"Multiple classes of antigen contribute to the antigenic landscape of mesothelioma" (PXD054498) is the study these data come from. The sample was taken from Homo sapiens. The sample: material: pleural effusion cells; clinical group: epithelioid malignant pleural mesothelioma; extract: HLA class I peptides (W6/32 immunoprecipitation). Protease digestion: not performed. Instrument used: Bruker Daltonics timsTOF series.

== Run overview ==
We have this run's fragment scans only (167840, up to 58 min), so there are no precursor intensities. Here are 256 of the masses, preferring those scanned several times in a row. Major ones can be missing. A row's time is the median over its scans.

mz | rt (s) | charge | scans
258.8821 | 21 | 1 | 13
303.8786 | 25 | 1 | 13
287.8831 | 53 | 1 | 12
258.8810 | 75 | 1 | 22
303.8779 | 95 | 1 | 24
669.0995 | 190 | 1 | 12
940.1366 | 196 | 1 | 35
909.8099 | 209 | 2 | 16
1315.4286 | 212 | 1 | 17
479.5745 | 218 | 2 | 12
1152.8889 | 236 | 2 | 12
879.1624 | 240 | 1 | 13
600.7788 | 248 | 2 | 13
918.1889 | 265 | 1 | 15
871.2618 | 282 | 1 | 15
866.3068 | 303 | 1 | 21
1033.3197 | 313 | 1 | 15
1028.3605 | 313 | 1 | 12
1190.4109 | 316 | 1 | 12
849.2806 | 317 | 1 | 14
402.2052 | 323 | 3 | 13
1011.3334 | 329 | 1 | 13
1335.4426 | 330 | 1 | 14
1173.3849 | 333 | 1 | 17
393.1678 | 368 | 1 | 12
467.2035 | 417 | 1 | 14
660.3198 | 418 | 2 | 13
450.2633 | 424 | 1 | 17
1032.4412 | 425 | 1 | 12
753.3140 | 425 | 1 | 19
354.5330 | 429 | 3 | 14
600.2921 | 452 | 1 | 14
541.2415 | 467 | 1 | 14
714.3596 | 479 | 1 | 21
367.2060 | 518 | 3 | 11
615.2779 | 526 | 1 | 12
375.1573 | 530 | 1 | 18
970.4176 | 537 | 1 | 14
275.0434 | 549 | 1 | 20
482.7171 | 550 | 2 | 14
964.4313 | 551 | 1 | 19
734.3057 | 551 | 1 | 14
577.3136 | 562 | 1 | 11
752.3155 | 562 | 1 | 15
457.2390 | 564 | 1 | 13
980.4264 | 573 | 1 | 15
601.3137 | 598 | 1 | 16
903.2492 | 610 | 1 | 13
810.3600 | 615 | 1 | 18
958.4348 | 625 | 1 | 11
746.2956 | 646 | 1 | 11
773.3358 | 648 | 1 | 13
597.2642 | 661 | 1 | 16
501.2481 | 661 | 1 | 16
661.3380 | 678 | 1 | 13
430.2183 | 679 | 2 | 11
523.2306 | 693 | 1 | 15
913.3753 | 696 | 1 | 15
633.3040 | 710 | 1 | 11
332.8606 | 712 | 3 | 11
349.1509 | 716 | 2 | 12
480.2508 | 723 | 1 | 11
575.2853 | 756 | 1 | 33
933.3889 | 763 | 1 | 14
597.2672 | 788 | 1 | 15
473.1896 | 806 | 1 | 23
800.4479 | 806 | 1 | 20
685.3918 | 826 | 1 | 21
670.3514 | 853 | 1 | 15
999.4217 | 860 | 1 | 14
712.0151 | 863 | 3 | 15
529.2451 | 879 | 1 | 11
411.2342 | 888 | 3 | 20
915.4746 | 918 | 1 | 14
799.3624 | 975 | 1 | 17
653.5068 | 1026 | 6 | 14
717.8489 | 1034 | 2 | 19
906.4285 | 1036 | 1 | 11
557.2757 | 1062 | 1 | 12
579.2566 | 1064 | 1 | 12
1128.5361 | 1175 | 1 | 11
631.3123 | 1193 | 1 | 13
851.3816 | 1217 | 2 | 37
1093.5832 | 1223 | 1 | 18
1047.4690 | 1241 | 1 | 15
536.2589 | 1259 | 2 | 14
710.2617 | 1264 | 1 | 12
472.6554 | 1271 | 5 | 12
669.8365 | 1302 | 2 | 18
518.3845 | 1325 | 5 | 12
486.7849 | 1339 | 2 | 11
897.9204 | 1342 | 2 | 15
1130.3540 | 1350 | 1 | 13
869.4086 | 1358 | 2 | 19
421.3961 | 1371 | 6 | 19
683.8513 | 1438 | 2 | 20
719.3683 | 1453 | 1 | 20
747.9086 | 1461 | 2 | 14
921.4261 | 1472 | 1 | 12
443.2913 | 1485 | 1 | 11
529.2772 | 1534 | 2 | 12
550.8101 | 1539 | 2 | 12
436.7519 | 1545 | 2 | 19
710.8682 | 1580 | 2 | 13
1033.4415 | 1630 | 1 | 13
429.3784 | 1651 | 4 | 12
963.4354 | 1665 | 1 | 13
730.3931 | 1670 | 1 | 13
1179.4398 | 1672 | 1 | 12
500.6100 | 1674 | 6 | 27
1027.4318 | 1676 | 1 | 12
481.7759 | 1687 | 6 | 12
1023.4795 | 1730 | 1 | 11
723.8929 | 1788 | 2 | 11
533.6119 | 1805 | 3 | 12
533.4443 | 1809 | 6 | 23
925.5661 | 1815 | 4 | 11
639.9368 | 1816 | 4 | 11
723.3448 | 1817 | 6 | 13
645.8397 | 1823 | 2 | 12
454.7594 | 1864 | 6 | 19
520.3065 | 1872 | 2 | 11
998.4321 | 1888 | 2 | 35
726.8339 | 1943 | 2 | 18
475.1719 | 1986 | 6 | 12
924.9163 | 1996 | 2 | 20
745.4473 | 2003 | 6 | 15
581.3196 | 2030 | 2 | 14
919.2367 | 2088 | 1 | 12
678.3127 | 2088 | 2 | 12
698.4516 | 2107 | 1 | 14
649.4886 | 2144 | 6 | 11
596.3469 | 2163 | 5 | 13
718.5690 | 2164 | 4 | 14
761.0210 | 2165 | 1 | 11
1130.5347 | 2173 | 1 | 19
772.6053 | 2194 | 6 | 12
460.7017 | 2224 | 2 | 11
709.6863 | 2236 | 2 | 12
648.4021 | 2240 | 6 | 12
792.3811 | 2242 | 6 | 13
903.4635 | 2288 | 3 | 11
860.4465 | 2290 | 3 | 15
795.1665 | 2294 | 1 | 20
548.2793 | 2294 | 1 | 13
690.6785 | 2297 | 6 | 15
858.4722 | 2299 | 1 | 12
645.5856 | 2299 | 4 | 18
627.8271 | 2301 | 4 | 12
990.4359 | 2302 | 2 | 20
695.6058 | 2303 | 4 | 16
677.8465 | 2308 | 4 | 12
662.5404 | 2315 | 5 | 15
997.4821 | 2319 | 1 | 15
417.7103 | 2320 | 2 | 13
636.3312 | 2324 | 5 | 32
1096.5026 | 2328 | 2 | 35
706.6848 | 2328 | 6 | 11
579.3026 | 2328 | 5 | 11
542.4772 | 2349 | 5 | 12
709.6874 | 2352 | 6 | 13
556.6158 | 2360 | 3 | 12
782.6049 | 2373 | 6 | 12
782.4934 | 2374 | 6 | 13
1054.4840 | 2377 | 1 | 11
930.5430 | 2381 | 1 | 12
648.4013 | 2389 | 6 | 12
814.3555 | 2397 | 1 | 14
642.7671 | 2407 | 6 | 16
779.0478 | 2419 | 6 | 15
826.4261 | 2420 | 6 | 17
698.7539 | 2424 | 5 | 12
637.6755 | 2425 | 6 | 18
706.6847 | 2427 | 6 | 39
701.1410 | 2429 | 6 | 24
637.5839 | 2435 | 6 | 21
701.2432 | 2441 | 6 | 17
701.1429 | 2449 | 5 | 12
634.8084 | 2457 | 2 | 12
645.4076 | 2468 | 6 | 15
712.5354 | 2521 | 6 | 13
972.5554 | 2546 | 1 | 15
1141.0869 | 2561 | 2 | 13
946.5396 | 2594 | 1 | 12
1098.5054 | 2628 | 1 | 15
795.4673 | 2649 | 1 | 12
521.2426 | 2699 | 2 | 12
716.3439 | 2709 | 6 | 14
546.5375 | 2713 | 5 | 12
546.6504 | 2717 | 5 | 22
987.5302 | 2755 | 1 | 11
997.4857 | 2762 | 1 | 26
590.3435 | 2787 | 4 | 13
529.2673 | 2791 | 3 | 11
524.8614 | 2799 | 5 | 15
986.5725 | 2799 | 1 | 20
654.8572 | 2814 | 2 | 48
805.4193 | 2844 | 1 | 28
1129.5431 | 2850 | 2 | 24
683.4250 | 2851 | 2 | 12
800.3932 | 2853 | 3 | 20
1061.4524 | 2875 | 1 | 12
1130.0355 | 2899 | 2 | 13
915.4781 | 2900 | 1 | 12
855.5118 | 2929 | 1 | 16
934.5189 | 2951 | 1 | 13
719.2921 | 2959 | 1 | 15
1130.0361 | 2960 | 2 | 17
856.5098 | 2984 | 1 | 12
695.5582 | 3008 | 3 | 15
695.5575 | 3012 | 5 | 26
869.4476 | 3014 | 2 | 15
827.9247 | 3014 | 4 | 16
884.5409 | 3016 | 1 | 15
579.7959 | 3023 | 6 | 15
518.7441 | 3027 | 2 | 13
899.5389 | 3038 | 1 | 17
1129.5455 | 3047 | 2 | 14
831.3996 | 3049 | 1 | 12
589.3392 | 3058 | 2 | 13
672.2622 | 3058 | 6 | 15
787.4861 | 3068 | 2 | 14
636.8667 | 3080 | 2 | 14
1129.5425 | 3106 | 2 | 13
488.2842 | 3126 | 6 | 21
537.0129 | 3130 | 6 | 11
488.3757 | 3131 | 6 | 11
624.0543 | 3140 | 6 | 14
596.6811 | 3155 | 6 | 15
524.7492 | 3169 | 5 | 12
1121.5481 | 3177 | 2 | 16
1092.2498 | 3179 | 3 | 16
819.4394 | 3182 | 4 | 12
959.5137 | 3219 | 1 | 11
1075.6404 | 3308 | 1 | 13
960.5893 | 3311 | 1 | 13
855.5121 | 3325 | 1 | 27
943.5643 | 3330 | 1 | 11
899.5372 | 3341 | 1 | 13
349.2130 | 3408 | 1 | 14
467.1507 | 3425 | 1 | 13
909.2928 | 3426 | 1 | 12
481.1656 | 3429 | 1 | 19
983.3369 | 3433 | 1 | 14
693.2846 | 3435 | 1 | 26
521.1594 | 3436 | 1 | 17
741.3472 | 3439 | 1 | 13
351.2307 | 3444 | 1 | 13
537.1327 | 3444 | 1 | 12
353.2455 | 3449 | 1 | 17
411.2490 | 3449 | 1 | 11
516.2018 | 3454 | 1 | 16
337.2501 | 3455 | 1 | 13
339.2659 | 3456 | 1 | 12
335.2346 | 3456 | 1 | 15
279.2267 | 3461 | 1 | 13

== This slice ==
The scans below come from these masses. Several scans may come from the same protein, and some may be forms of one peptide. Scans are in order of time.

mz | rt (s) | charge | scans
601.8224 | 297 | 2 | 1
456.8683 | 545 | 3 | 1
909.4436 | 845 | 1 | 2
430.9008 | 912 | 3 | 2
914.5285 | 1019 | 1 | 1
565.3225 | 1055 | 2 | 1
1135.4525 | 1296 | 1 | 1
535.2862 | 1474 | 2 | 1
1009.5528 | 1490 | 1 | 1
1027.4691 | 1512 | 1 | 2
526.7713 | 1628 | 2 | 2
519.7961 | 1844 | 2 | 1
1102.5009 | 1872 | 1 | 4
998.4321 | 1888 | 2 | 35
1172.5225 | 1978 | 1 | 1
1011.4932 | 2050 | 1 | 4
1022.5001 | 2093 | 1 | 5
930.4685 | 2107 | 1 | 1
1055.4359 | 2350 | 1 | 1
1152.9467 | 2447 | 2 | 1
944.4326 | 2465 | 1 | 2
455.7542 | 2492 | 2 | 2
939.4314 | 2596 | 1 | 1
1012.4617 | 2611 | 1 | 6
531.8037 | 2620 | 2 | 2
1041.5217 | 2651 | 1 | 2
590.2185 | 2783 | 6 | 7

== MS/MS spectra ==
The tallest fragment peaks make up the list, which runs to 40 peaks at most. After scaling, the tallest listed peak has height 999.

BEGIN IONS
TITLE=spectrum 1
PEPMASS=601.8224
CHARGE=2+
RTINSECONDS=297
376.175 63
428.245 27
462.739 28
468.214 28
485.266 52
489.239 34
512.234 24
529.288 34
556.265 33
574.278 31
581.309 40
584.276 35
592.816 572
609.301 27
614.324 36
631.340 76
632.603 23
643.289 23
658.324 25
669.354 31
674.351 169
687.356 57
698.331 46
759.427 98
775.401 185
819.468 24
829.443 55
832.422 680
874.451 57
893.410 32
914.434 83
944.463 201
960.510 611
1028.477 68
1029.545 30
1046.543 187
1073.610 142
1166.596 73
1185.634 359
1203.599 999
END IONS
Match: EIKGTNGQVTR
Match confidence: 90%
Protein: Polyadenylate-binding protein-interacting protein 1 (PAIP1, Q9H074)
Annotated peaks: 674.35 (y6) | 775.40 (y7) | 832.42 (y8) | 960.51 (y9) | 1073.61 (y10) | 428.25 (b4) | 529.29 (b5) | 485.27 (y4-H2O) | 592.82 (precursor-H2O++)
Probably mixed in: GTTADKIAADNK [z=2] - 376.18 (y3) | 574.28 (b6) | 631.34 (y6) | 687.36 (b7) | 759.43 (y7) | 829.44 (b9) | 874.45 (y8) | 944.46 (b10) | 1046.54 (y10)

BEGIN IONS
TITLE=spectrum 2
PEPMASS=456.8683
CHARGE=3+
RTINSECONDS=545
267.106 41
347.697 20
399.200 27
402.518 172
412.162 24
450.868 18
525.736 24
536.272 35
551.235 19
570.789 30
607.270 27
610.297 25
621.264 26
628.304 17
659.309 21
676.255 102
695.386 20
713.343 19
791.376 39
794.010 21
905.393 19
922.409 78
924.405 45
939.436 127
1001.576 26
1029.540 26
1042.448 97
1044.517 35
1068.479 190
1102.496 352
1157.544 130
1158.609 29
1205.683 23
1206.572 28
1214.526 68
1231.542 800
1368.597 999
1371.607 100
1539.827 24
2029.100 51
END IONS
Match: HEYMDRARQY
Match confidence: 90%
Protein: Ragulator complex protein LAMTOR1 (LAMTOR1, Q6IAA8)
Annotated peaks: 939.44 (y7) | 1102.50 (y8) | 1231.54 (y9) | 267.11 (b2) | 791.38 (y6-NH3) | 922.41 (y7-NH3) | 1214.53 (y9-NH3) | 607.27 (y9-H2O++) | 412.16 (b3-H2O) | 1042.45 (b8-NH3) | 450.87 (precursor-H2O+++) | 1368.60 (precursor)

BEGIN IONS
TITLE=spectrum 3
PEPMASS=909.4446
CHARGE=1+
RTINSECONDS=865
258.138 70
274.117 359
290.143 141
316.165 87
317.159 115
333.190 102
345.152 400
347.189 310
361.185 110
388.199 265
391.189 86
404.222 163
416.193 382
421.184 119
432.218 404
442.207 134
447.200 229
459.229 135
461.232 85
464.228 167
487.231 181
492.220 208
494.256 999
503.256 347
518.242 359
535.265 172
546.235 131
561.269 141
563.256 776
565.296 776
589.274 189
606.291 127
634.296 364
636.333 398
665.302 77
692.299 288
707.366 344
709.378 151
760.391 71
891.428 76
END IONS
Match: MAAAAFAEK
Match confidence: 99%
Protein: PRELI domain containing protein 3B (PRELID3B, Q9Y3B1)
Annotated peaks: 347.19 (y3) | 494.26 (y4) | 565.30 (y5) | 636.33 (y6) | 707.37 (y7) | 274.12 (b3) | 345.15 (b4) | 416.19 (b5) | 563.26 (b6) | 634.30 (b7) | 258.14 (y2-H2O) | 760.39 (y8-H2O) | 317.16 (a4) | 388.20 (a5) | 535.27 (a6) | 891.43 (precursor-H2O) | 290.14 (int. AAF) | 361.19 (int. AAAF)

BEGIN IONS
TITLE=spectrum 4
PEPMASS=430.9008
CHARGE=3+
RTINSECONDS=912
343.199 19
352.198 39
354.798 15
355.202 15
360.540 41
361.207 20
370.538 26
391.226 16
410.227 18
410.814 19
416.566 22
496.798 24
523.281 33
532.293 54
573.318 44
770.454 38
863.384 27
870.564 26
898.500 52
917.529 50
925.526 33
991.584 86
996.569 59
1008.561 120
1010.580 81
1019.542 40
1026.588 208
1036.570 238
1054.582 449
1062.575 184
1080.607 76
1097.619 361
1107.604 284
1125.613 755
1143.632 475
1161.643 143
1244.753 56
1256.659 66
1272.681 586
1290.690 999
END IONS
Match: EVTRKRFHAF
Match confidence: 98%
Protein: Polyadenylate-binding protein-interacting protein 1 (PAIP1, Q9H074)
Annotated peaks: 1062.58 (y8) | 1161.64 (y9) | 770.45 (b6) | 917.53 (b7) | 1054.58 (b8) | 1125.61 (b9) | 523.28 (y8-NH3++) | 1143.63 (y9-H2O) | 1036.57 (b8-H2O) | 1107.60 (b9-H2O) | 1026.59 (a8) | 1097.62 (a9) | 1290.69 (precursor)

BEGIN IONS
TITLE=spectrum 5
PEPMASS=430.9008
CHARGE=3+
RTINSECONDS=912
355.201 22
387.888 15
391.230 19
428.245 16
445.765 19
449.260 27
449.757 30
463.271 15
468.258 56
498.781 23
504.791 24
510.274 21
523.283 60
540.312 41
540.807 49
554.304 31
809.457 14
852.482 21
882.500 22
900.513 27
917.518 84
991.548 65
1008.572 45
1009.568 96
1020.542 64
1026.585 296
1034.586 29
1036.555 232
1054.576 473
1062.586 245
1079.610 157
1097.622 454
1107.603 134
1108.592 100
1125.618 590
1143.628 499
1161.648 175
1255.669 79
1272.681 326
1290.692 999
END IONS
The same precursor as scan 4 and at about the same time. The peaks in common include scan 4's b7, b8, b9, y8 and y9.
Match: EVTRKRFHAF
Match confidence: 95%
Protein: Polyadenylate-binding protein-interacting protein 1 (PAIP1, Q9H074)
Annotated peaks: 1062.59 (y8) | 1161.65 (y9) | 387.89 (y9+++) | 917.52 (b7) | 1054.58 (b8) | 1125.62 (b9) | 523.28 (y8-NH3++) | 1143.63 (y9-H2O) | 1107.60 (b9-H2O) | 1108.59 (b9-NH3) | 554.30 (b9-H2O++) | 1026.59 (a8) | 1097.62 (a9) | 1290.69 (precursor)

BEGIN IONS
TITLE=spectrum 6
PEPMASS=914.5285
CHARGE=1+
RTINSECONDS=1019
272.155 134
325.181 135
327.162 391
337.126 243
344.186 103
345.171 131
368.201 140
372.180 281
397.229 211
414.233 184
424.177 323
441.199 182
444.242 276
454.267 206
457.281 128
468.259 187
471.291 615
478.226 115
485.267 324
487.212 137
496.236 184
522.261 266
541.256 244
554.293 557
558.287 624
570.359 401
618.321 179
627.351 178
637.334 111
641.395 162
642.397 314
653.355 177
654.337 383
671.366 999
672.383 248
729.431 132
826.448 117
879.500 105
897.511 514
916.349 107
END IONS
Match: SVSAVNLPK
Match confidence: 99%
Protein: MAP7 domain-containing protein 1 (MAP7D1, Q3KQU3)
Annotated peaks: 471.29 (y4) | 570.36 (y5) | 641.40 (y6) | 345.17 (b4) | 444.24 (b5) | 558.29 (b6) | 671.37 (b7) | 454.27 (y4-NH3) | 327.16 (b4-H2O) | 541.26 (b6-NH3) | 653.36 (b7-H2O) | 654.34 (b7-NH3) | 897.51 (precursor-NH3) | 325.18 (int. NLP) | 372.18 (int. SAVN)

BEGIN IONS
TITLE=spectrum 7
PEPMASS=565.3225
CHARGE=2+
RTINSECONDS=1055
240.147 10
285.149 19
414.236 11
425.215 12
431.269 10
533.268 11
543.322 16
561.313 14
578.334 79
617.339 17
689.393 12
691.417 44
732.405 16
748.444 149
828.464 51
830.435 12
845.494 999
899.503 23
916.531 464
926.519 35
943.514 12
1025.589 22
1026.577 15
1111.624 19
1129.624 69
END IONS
Match: NVAPGIFKQR
Match confidence: 99%
Protein: Ubiquitin carboxyl-terminal hydrolase 24 (USP24, Q9UPU5)
Annotated peaks: 431.27 (y3) | 578.33 (y4) | 691.42 (y5) | 748.44 (y6) | 845.49 (y7) | 916.53 (y8) | 285.15 (b3) | 414.24 (b8++) | 561.31 (y4-NH3) | 828.46 (y7-NH3) | 899.50 (y8-NH3) | 1129.62 (precursor) | 543.32 (int. PGIFK)

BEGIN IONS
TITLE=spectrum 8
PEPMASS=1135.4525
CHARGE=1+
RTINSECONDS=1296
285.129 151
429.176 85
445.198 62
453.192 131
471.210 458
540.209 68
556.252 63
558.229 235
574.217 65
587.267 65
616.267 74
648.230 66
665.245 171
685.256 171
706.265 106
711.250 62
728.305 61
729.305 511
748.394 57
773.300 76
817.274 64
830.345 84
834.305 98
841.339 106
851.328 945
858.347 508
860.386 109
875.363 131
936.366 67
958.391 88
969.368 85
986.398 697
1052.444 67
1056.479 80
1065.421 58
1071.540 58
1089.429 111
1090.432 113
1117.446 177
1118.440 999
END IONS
Match: FHWSGNEQM
Match confidence: 99%
Protein: Methionine adenosyltransferase 2 subunit beta (MAT2B, Q9NZL9)
Annotated peaks: 665.25 (y6) | 851.33 (y7) | 285.13 (b2) | 471.21 (b3) | 558.23 (b4) | 729.31 (b6) | 858.35 (b7) | 986.40 (b8) | 648.23 (y6-NH3) | 834.31 (y7-NH3) | 969.37 (b8-NH3) | 830.35 (a7) | 1117.45 (precursor-H2O) | 1118.44 (precursor-NH3)

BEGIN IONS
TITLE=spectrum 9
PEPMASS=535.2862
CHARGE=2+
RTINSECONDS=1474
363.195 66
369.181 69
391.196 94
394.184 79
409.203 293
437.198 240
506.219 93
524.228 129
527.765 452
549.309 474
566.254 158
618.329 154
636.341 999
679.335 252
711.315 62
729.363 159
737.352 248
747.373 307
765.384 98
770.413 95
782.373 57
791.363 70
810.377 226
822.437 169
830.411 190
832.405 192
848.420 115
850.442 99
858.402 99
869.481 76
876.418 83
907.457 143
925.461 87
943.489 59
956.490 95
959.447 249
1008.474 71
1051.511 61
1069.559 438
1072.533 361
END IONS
Match: AEVHELMKL
Match confidence: 90%
Protein: Tyrosine-protein kinase JAK3 (JAK3, P52333)
Annotated peaks: 770.41 (y6) | 869.48 (y7) | 566.25 (b5) | 679.34 (b6) | 810.38 (b7) | 782.37 (a7) | 1069.56 (precursor)

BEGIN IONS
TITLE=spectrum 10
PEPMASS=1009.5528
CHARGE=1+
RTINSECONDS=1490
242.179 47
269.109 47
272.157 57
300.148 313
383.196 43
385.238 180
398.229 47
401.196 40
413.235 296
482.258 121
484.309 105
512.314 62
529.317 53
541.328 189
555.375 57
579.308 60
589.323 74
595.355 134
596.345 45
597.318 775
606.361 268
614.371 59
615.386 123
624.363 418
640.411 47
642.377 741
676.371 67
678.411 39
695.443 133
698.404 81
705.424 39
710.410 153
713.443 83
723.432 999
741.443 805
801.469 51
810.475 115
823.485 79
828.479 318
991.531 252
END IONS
Match: GELLKTVSY
Match confidence: 99%
Protein: Tyrosine-protein kinase JAK3 (JAK3, P52333)
Annotated peaks: 269.11 (y2) | 597.32 (y5) | 710.41 (y6) | 823.49 (y7) | 300.15 (b3) | 413.24 (b4) | 541.33 (b5) | 642.38 (b6) | 741.44 (b7) | 828.48 (b8) | 579.31 (y5-H2O) | 624.36 (b6-H2O) | 723.43 (b7-H2O) | 272.16 (a3) | 385.24 (a4) | 713.44 (a7) | 991.53 (precursor-H2O) | 242.18 (int. LK) | 484.31 (int. ELLK)

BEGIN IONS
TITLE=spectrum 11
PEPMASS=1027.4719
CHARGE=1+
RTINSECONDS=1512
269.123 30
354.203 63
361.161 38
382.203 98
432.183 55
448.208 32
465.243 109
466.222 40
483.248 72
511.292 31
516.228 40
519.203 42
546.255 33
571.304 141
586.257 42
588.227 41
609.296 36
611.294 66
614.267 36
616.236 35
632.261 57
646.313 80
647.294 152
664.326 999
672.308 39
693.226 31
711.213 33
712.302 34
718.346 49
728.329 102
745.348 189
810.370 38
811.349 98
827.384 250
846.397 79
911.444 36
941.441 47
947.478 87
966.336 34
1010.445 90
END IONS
Match: EAYPGNLTY
Match confidence: 99%
Protein: Protein turtle homolog B (IGSF9B, Q9UPX0)
Annotated peaks: 664.33 (y6) | 827.38 (y7) | 632.26 (b6) | 745.35 (b7) | 846.40 (b8) | 646.31 (y6-H2O) | 647.29 (y6-NH3) | 810.37 (y7-NH3) | 614.27 (b6-H2O) | 728.33 (b7-NH3) | 1010.45 (precursor-NH3) | 269.12 (int. PGN) | 382.20 (int. PGNL) | 432.18 (int. YPGN) | 483.25 (int. PGNLT)

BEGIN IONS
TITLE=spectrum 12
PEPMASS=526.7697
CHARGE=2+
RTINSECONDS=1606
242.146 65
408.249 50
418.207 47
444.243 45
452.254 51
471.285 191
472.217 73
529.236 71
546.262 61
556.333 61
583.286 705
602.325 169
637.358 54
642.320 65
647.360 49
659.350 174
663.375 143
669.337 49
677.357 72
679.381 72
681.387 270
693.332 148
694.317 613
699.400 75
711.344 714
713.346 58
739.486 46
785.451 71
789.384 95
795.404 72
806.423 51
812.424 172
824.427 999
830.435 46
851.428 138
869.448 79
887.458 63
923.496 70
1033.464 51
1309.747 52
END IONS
Match: EVLQKTMGF
Match confidence: 99%
Protein: Importin-7 (IPO7, O95373)
Annotated peaks: 583.29 (y5) | 711.34 (y6) | 824.43 (y7) | 923.50 (y8) | 699.40 (b6) | 830.44 (b7) | 887.46 (b8) | 693.33 (y6-H2O) | 694.32 (y6-NH3) | 806.42 (y7-H2O) | 681.39 (b6-H2O) | 812.42 (b7-H2O) | 869.45 (b8-H2O) | 242.15 (int. LQ) | 418.21 (int. KTMG) | 471.29 (int. LQKT)

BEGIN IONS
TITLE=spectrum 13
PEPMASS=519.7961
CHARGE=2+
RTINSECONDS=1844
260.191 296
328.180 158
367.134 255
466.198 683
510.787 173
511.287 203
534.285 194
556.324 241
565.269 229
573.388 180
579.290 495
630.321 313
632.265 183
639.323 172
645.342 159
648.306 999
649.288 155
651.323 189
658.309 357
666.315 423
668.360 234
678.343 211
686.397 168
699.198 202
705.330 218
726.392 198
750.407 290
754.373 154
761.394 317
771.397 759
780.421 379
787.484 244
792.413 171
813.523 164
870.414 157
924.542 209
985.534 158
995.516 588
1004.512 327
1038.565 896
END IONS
Match: NHDVISLKL
Match confidence: 99%
Protein: VIP36-like protein (LMAN2L, Q9H0V9)
Annotated peaks: 260.19 (y2) | 573.39 (y5) | 787.48 (y7) | 924.54 (y8) | 367.13 (b3) | 466.20 (b4) | 579.29 (b5) | 666.32 (b6) | 648.31 (b6-H2O) | 649.29 (b6-NH3) | 761.39 (b7-H2O) | 510.79 (precursor-H2O++) | 511.29 (precursor-NH3++) | 328.18 (int. DVI)

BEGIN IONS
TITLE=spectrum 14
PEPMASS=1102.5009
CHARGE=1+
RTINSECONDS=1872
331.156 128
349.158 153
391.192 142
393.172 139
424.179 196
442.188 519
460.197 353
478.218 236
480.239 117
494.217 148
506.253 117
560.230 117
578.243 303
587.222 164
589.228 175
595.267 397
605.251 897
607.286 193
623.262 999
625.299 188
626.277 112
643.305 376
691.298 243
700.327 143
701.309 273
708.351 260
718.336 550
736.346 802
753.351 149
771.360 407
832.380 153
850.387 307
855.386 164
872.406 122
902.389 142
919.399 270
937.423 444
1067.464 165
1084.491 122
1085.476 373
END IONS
Match: ETTQYLNSF
Match confidence: 99%
Protein: Collagen alpha-2(VI) chain (COL6A2, P12110)
Annotated peaks: 480.24 (y4) | 643.31 (y5) | 771.36 (y6) | 872.41 (y7) | 460.20 (b4) | 623.26 (b5) | 736.35 (b6) | 850.39 (b7) | 937.42 (b8) | 625.30 (y5-H2O) | 626.28 (y5-NH3) | 753.35 (y6-H2O) | 855.39 (y7-NH3) | 442.19 (b4-H2O) | 605.25 (b5-H2O) | 718.34 (b6-H2O) | 832.38 (b7-H2O) | 919.40 (b8-H2O) | 595.27 (a5) | 708.35 (a6) | 1084.49 (precursor-H2O) | 1085.48 (precursor-NH3) | 331.16 (int. TTQ) | 391.19 (int. YLN) | 393.17 (int. TQY) | 478.22 (int. YLNS) | 494.22 (int. TTQY) | 506.25 (int. TQYL)

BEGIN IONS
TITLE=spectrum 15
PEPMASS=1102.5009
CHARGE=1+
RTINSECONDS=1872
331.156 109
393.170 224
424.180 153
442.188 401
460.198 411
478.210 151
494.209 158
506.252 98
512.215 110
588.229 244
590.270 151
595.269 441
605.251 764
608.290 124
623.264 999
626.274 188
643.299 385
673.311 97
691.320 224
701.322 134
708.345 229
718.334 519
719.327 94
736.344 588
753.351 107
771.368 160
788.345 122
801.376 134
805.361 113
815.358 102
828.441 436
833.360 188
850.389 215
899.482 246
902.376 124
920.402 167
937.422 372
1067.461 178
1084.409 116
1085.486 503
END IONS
Same precursor as scan 14 and at about the same time. Shared peaks include scan 14's b4, b5, b6, b7, b8, y5 and y6.
Match: ETTQYLNSF
Match confidence: 99%
Protein: Collagen alpha-2(VI) chain (COL6A2, P12110)
Annotated peaks: 643.30 (y5) | 771.37 (y6) | 460.20 (b4) | 623.26 (b5) | 736.34 (b6) | 850.39 (b7) | 937.42 (b8) | 626.27 (y5-NH3) | 753.35 (y6-H2O) | 442.19 (b4-H2O) | 605.25 (b5-H2O) | 718.33 (b6-H2O) | 719.33 (b6-NH3) | 833.36 (b7-NH3) | 920.40 (b8-NH3) | 595.27 (a5) | 708.35 (a6) | 1085.49 (precursor-NH3) | 331.16 (int. TTQ) | 393.17 (int. TQY) | 506.25 (int. TQYL)

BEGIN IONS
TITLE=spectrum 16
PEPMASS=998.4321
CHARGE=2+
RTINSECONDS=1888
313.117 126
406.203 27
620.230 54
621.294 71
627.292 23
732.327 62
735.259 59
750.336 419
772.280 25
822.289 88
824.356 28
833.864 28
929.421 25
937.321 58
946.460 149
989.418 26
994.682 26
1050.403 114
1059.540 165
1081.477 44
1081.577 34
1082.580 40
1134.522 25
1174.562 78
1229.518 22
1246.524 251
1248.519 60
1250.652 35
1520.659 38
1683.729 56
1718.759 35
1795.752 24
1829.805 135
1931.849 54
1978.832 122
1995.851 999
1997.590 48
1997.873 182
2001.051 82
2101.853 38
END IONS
Match: PEDMFVCDINEKDISGPS
Match confidence: 60%
Not ruled out: none of these (prob. 40%)
Protein: Methylthioribulose-1-phosphate dehydratase (APIP, Q96GX9), if the peptide is right
Annotated peaks: 946.46 (y9) | 1059.54 (y10) | 1174.56 (y11) | 620.23 (b5) | 822.29 (b7) | 937.32 (b8) | 1050.40 (b9) | 929.42 (y9-NH3) | 1718.76 (b15-H2O) | 989.42 (precursor-H2O++) | 1995.85 (precursor)

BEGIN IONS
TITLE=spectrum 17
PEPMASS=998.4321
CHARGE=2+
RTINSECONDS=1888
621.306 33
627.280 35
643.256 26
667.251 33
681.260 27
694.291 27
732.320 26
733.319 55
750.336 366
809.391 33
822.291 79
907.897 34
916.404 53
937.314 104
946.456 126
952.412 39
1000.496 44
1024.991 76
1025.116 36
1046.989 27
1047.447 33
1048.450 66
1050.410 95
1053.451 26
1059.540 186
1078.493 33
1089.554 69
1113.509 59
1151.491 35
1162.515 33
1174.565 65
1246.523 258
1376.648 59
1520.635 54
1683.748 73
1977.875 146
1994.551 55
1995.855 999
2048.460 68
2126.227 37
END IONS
Match: PEDMFVCDINEKDISGPS
Match confidence: 60%
Not ruled out: none of these (prob. 40%)
Protein: Methylthioribulose-1-phosphate dehydratase (APIP, Q96GX9), if the peptide is right
Annotated peaks: 946.46 (y9) | 1059.54 (y10) | 1174.57 (y11) | 1376.65 (y13) | 1050.41 (b9) | 1995.86 (precursor)

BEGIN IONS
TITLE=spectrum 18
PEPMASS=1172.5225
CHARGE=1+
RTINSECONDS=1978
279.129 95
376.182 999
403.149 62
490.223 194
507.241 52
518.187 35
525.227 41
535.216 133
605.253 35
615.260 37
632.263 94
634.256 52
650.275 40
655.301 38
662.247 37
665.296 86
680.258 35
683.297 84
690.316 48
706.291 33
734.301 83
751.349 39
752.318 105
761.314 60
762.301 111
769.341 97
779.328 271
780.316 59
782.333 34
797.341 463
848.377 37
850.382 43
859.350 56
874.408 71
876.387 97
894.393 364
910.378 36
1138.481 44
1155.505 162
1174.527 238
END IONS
Match: YVFDGTNPPY
Match confidence: 99%
Protein: Methionine adenosyltransferase 2 subunit beta (MAT2B, Q9NZL9)
Annotated peaks: 279.13 (y2) | 376.18 (y3) | 490.22 (y4) | 910.38 (y8) | 525.23 (b4) | 683.30 (b6) | 797.34 (b7) | 894.39 (b8) | 665.30 (b6-H2O) | 779.33 (b7-H2O) | 780.32 (b7-NH3) | 876.39 (b8-H2O) | 655.30 (a6) | 769.34 (a7) | 1155.51 (precursor-NH3)

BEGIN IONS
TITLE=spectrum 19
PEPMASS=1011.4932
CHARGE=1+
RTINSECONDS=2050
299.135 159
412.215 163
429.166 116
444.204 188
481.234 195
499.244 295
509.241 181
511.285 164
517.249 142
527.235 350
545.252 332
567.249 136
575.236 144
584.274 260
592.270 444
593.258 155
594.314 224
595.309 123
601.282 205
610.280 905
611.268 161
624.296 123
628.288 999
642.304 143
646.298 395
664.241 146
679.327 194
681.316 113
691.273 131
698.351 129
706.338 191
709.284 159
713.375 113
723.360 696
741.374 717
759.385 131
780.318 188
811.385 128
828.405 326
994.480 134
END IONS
Match: ETVNTTISF
Match confidence: 99%
Protein: Lymphocyte antigen 96 (LY96, Q9Y6Y9)
Annotated peaks: 444.20 (b4) | 545.25 (b5) | 646.30 (b6) | 759.39 (b7) | 527.24 (b5-H2O) | 628.29 (b6-H2O) | 741.37 (b7-H2O) | 828.41 (b8-H2O) | 994.48 (precursor-NH3)

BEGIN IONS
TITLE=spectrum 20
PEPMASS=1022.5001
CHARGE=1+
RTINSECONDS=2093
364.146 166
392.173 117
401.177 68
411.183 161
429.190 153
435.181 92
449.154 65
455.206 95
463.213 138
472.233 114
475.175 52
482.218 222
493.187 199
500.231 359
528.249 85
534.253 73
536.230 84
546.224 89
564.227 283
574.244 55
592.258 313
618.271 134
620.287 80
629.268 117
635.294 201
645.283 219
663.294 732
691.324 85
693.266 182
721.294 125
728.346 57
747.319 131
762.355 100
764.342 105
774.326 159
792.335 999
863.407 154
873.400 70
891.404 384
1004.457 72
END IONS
Match: EVAEAYEVL
Match confidence: 99%
Protein: DnaJ homolog subfamily B member 2 (DNAJB2, P25686) (or a close relative)
Annotated peaks: 429.19 (b4) | 500.23 (b5) | 663.29 (b6) | 792.34 (b7) | 891.40 (b8) | 411.18 (b4-H2O) | 482.22 (b5-H2O) | 645.28 (b6-H2O) | 774.33 (b7-H2O) | 873.40 (b8-H2O) | 472.23 (a5) | 635.29 (a6) | 764.34 (a7) | 863.41 (a8) | 364.15 (int. EAY) | 392.17 (int. YEV) | 435.18 (int. AEAY) | 463.21 (int. AYEV) | 493.19 (int. EAYE)

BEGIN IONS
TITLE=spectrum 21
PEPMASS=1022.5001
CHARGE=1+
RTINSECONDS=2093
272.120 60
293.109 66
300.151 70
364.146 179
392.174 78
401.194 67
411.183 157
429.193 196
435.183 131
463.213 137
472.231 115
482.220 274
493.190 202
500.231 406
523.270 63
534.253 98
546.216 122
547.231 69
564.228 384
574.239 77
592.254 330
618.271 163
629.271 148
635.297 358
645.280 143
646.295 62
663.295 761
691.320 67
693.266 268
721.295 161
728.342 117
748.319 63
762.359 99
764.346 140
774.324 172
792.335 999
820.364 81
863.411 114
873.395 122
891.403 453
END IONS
Same precursor as scan 20 and at about the same time. Shared peaks include scan 20's b4, b5, b6, b7 and b8.
Match: EVAEAYEVL
Match confidence: 99%
Protein: DnaJ homolog subfamily B member 2 (DNAJB2, P25686) (or a close relative)
Annotated peaks: 523.27 (y4) | 300.15 (b3) | 429.19 (b4) | 500.23 (b5) | 663.30 (b6) | 792.34 (b7) | 891.40 (b8) | 411.18 (b4-H2O) | 482.22 (b5-H2O) | 645.28 (b6-H2O) | 774.32 (b7-H2O) | 873.40 (b8-H2O) | 401.19 (a4) | 472.23 (a5) | 635.30 (a6) | 764.35 (a7) | 863.41 (a8) | 272.12 (int. AEA) | 293.11 (int. YE) | 364.15 (int. EAY) | 392.17 (int. YEV) | 435.18 (int. AEAY) | 463.21 (int. AYEV) | 493.19 (int. EAYE)

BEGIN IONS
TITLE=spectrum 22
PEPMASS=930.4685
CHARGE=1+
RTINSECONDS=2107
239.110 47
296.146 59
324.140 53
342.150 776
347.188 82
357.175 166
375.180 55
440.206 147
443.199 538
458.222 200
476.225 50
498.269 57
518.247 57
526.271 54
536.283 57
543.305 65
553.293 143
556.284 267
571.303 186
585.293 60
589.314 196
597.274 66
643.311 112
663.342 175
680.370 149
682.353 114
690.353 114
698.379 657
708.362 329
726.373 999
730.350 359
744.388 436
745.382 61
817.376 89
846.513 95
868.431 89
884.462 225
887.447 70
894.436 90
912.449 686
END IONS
Match: LSSSLTHW
Match confidence: 99%
Protein: Ragulator complex protein LAMTOR1 (LAMTOR1, Q6IAA8)
Annotated peaks: 342.15 (y2) | 443.20 (y3) | 556.28 (y4) | 643.31 (y5) | 730.35 (y6) | 817.38 (y7) | 375.18 (b4) | 589.31 (b6) | 726.37 (b7) | 324.14 (y2-H2O) | 357.18 (b4-H2O) | 571.30 (b6-H2O) | 708.36 (b7-H2O) | 347.19 (a4) | 698.38 (a7) | 912.45 (precursor-H2O) | 239.11 (int. TH)

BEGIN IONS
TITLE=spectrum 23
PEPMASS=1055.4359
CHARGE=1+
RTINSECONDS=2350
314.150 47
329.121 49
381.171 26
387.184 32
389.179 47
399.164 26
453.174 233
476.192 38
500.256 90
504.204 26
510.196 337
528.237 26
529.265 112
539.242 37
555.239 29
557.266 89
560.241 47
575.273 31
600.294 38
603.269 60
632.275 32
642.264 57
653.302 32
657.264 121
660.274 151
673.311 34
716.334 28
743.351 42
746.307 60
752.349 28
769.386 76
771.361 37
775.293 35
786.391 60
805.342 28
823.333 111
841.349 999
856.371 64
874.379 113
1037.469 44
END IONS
Match: DVPSFGPACY
Match confidence: 99%
Protein: Forkhead box protein N2 (FOXN2, P32314)
Annotated peaks: 453.17 (y4) | 510.20 (y5) | 657.26 (y6) | 841.35 (y8) | 603.27 (b6) | 771.36 (b8) | 874.38 (b9) | 823.33 (y8-H2O) | 528.24 (b5-H2O) | 856.37 (b9-H2O) | 575.27 (a6) | 329.12 (int. GPAC) | 389.18 (int. PSFG) | 557.27 (int. PSFGPA)

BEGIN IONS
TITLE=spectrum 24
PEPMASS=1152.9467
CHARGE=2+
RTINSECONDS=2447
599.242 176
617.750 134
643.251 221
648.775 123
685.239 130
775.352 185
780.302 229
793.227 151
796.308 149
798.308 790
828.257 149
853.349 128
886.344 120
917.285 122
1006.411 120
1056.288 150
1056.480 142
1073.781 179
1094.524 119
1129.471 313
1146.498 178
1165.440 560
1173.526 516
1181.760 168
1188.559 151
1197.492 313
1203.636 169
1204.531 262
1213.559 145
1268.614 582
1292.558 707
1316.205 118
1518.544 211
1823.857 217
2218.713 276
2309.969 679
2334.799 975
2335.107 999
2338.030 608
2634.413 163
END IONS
Match: none found

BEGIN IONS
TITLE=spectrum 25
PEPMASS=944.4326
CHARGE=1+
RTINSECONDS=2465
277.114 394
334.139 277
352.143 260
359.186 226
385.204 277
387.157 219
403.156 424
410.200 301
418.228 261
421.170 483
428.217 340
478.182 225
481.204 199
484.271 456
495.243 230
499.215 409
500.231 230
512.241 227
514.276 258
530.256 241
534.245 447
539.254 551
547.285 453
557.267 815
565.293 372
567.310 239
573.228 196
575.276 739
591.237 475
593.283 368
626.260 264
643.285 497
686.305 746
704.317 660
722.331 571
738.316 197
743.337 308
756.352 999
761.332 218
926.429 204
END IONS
Match: STIGSFEGF
Match confidence: 99%
Protein: Tumor protein p63-regulated gene 1 protein (TPRG1, Q6ZUI0)
Annotated peaks: 352.14 (y3) | 499.22 (y4) | 643.29 (y6) | 756.35 (y7) | 359.19 (b4) | 593.28 (b6) | 722.33 (b7) | 334.14 (y3-H2O) | 481.20 (y4-H2O) | 738.32 (y7-H2O) | 428.22 (b5-H2O) | 575.28 (b6-H2O) | 704.32 (b7-H2O) | 761.33 (b8-H2O) | 565.29 (a6) | 926.43 (precursor-H2O) | 421.17 (int. GSFE)

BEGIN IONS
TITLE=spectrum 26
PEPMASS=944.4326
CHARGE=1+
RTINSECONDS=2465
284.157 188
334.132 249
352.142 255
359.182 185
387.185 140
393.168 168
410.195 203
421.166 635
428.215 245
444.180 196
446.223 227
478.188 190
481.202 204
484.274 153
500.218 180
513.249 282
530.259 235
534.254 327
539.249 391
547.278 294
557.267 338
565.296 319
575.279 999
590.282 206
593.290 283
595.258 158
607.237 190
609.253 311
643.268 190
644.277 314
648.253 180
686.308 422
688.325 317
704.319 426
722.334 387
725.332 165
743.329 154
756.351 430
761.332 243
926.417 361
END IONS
The same precursor as scan 25 and at about the same time. Recurring here: that scan's b6, b7, y3 and y7.
Match: STIGSFEGF
Match confidence: 99%
Protein: Tumor protein p63-regulated gene 1 protein (TPRG1, Q6ZUI0)
Annotated peaks: 352.14 (y3) | 643.27 (y6) | 756.35 (y7) | 446.22 (b5) | 593.29 (b6) | 722.33 (b7) | 334.13 (y3-H2O) | 481.20 (y4-H2O) | 428.22 (b5-H2O) | 575.28 (b6-H2O) | 704.32 (b7-H2O) | 761.33 (b8-H2O) | 565.30 (a6) | 926.42 (precursor-H2O) | 421.17 (int. GSFE)

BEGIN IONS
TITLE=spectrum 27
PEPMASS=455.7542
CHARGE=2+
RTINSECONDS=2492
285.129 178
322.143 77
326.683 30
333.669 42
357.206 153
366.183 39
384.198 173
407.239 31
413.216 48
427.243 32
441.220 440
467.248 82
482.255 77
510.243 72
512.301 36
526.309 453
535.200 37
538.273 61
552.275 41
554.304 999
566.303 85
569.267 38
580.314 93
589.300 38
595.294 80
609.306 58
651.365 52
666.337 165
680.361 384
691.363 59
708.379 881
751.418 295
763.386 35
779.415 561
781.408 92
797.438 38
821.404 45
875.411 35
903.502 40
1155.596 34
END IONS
Match: FHVGLPGAL
Match confidence: 99%
Protein: Tyrosine-protein kinase JAK3 (JAK3, P52333)
Annotated peaks: 357.21 (y4) | 285.13 (b2) | 384.20 (b3) | 441.22 (b4) | 554.30 (b5) | 651.37 (b6) | 708.38 (b7) | 779.42 (b8) | 366.18 (b3-H2O) | 526.31 (a5) | 751.42 (a8) | 407.24 (int. HVGL)

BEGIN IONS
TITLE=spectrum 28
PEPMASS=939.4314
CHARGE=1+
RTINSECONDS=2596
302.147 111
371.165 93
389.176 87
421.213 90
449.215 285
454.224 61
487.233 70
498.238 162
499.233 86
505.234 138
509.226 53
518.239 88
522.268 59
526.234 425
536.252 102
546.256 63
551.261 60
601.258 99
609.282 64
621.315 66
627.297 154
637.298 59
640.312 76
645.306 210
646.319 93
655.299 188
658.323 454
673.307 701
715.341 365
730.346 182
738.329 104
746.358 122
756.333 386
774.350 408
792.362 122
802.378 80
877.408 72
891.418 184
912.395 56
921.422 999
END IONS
Match: HSGPFFTF
Match confidence: 99%
Protein: DnaJ homolog subfamily B member 2 (DNAJB2, P25686)
Annotated peaks: 658.32 (y5) | 715.34 (y6) | 802.38 (y7) | 526.23 (b5) | 673.31 (b6) | 774.35 (b7) | 640.31 (y5-H2O) | 655.30 (b6-H2O) | 756.33 (b7-H2O) | 498.24 (a5) | 645.31 (a6) | 746.36 (a7) | 921.42 (precursor-H2O) | 302.15 (int. GPF) | 389.18 (int. SGPF) | 449.22 (int. GPFF) | 499.23 (a5 iso1) | 646.32 (a6 iso1)

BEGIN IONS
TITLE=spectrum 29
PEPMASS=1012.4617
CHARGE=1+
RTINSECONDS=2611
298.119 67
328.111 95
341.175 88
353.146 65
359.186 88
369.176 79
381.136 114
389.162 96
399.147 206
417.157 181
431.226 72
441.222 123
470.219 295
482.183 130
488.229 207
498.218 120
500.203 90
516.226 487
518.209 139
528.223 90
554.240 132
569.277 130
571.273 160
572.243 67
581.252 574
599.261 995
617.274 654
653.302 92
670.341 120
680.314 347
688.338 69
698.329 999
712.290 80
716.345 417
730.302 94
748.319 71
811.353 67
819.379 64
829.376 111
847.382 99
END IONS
Match: EESAVTVMF
Match confidence: 99%
Protein: Methionine adenosyltransferase 2 subunit beta (MAT2B, Q9NZL9)
Annotated peaks: 417.16 (b4) | 516.23 (b5) | 617.27 (b6) | 716.35 (b7) | 847.38 (b8) | 399.15 (b4-H2O) | 498.22 (b5-H2O) | 599.26 (b6-H2O) | 698.33 (b7-H2O) | 829.38 (b8-H2O) | 389.16 (a4) | 488.23 (a5) | 688.34 (a7) | 819.38 (a8) | 359.19 (int. SAVT) | 431.23 (int. VTVM)

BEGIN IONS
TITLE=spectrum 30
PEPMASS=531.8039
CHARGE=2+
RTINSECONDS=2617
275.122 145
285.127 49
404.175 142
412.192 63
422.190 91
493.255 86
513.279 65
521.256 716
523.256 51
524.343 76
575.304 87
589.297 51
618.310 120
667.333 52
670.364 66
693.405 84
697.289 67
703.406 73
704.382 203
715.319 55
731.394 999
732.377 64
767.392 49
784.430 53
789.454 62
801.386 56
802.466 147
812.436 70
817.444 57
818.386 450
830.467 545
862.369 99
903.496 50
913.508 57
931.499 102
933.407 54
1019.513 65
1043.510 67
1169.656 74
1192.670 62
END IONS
Match: HHFVPLVTL
Match confidence: 99%
Protein: Tumor necrosis factor alpha-induced protein 3 (TNFAIP3, P21580)
Annotated peaks: 275.12 (b2) | 422.19 (b3) | 521.26 (b4) | 618.31 (b5) | 731.39 (b6) | 830.47 (b7) | 931.50 (b8) | 524.34 (y5-H2O) | 404.18 (b3-H2O) | 812.44 (b7-H2O) | 913.51 (b8-H2O) | 493.26 (a4) | 703.41 (a6) | 802.47 (a7) | 285.13 (int. HF)

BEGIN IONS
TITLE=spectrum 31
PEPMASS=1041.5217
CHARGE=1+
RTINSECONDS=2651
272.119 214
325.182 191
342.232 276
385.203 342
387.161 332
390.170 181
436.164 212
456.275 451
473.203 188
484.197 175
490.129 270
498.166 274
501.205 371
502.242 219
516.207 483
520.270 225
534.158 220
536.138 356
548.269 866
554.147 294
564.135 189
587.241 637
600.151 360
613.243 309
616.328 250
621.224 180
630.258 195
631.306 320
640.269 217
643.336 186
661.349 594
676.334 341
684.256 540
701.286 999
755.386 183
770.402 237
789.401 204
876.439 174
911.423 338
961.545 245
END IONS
Match: EAALYIQSF
Match confidence: 80%
Not ruled out: LSPSYIQSF (prob. 15%)
Protein: IQ domain-containing protein K (IQCK, Q8N0W5), if the peptide is right
Annotated peaks under the best match: 770.40 (y6) | 272.12 (b3) | 385.20 (b4) | 548.27 (b5) | 661.35 (b6) | 789.40 (b7) | 876.44 (b8) | 643.34 (b6-H2O) | 520.27 (a5)

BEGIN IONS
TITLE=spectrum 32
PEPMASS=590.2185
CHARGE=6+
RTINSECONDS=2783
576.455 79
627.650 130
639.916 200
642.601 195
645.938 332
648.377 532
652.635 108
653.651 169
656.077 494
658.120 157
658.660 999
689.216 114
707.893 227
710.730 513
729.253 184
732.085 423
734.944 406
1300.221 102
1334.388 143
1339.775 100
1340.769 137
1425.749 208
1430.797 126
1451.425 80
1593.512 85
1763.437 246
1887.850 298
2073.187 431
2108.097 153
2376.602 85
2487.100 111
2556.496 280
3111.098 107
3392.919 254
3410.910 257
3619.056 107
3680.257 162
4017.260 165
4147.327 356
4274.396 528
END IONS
Match: unassigned

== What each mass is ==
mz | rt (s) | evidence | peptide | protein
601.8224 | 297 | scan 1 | EIKGTNGQVTR | PAIP1
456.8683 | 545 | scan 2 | HEYMDRARQY | LAMTOR1
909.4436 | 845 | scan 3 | MAAAAFAEK | PRELID3B
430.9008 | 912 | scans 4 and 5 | EVTRKRFHAF | PAIP1
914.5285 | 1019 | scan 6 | SVSAVNLPK | MAP7D1
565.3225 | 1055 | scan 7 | NVAPGIFKQR | USP24
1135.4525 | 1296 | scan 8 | FHWSGNEQM | MAT2B
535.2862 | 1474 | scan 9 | AEVHELMKL | JAK3
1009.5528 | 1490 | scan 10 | GELLKTVSY | JAK3
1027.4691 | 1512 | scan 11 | EAYPGNLTY | IGSF9B
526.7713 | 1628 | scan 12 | EVLQKTMGF | IPO7
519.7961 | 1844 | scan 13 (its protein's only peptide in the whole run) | NHDVISLKL | LMAN2L (rests on one peptide)
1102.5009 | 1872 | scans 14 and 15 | ETTQYLNSF | COL6A2
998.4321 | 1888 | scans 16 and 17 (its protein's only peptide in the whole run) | PEDMFVCDINEKDISGPS (uncertain) | APIP, if the peptide is right (rests on one peptide)
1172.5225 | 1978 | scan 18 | YVFDGTNPPY | MAT2B
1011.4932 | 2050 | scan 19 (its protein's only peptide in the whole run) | ETVNTTISF | LY96 (rests on one peptide)
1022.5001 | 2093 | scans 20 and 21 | EVAEAYEVL | DNAJB2 (or a close relative)
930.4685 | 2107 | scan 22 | LSSSLTHW | LAMTOR1
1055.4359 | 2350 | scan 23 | DVPSFGPACY | FOXN2
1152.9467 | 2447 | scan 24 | not assigned | -
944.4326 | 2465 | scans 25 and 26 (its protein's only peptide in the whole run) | STIGSFEGF | TPRG1 (rests on one peptide)
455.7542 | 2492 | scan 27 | FHVGLPGAL | JAK3
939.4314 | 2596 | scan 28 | HSGPFFTF | DNAJB2
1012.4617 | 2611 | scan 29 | EESAVTVMF | MAT2B
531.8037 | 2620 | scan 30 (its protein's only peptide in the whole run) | HHFVPLVTL | TNFAIP3 (rests on one peptide)
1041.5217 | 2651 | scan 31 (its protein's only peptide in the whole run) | EAALYIQSF (uncertain) | IQCK, if the peptide is right (rests on one peptide)
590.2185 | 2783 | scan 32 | not assigned | -

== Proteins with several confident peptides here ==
- Scans 1, 4 and 5: 2 peptides of Polyadenylate-binding protein-interacting protein 1 (PAIP1, Q9H074). These scans cover residues 261-270 and 282-292 of its 479 residues.
- Scans 2 and 22: 2 peptides of Ragulator complex protein LAMTOR1 (LAMTOR1, Q6IAA8). These scans cover residues 79-88 and 95-102 of its 161 residues.
- Scans 8, 18 and 29: 3 peptides of Methionine adenosyltransferase 2 subunit beta (MAT2B, Q9NZL9). These scans cover residues 138-147, 193-201 and 248-256 of its 334 residues.
- Scans 9, 10 and 27: 3 peptides of Tyrosine-protein kinase JAK3 (JAK3, P52333). These scans cover residues 182-190, 254-262 and 1068-1076 of its 1124 residues.
- Scans 20, 21 and 28: 2 peptides of DnaJ homolog subfamily B member 2 (DNAJB2, P25686). These scans cover residues 48-56 and 133-140 of its 324 residues. 1 of the peptides could also come from a close relative.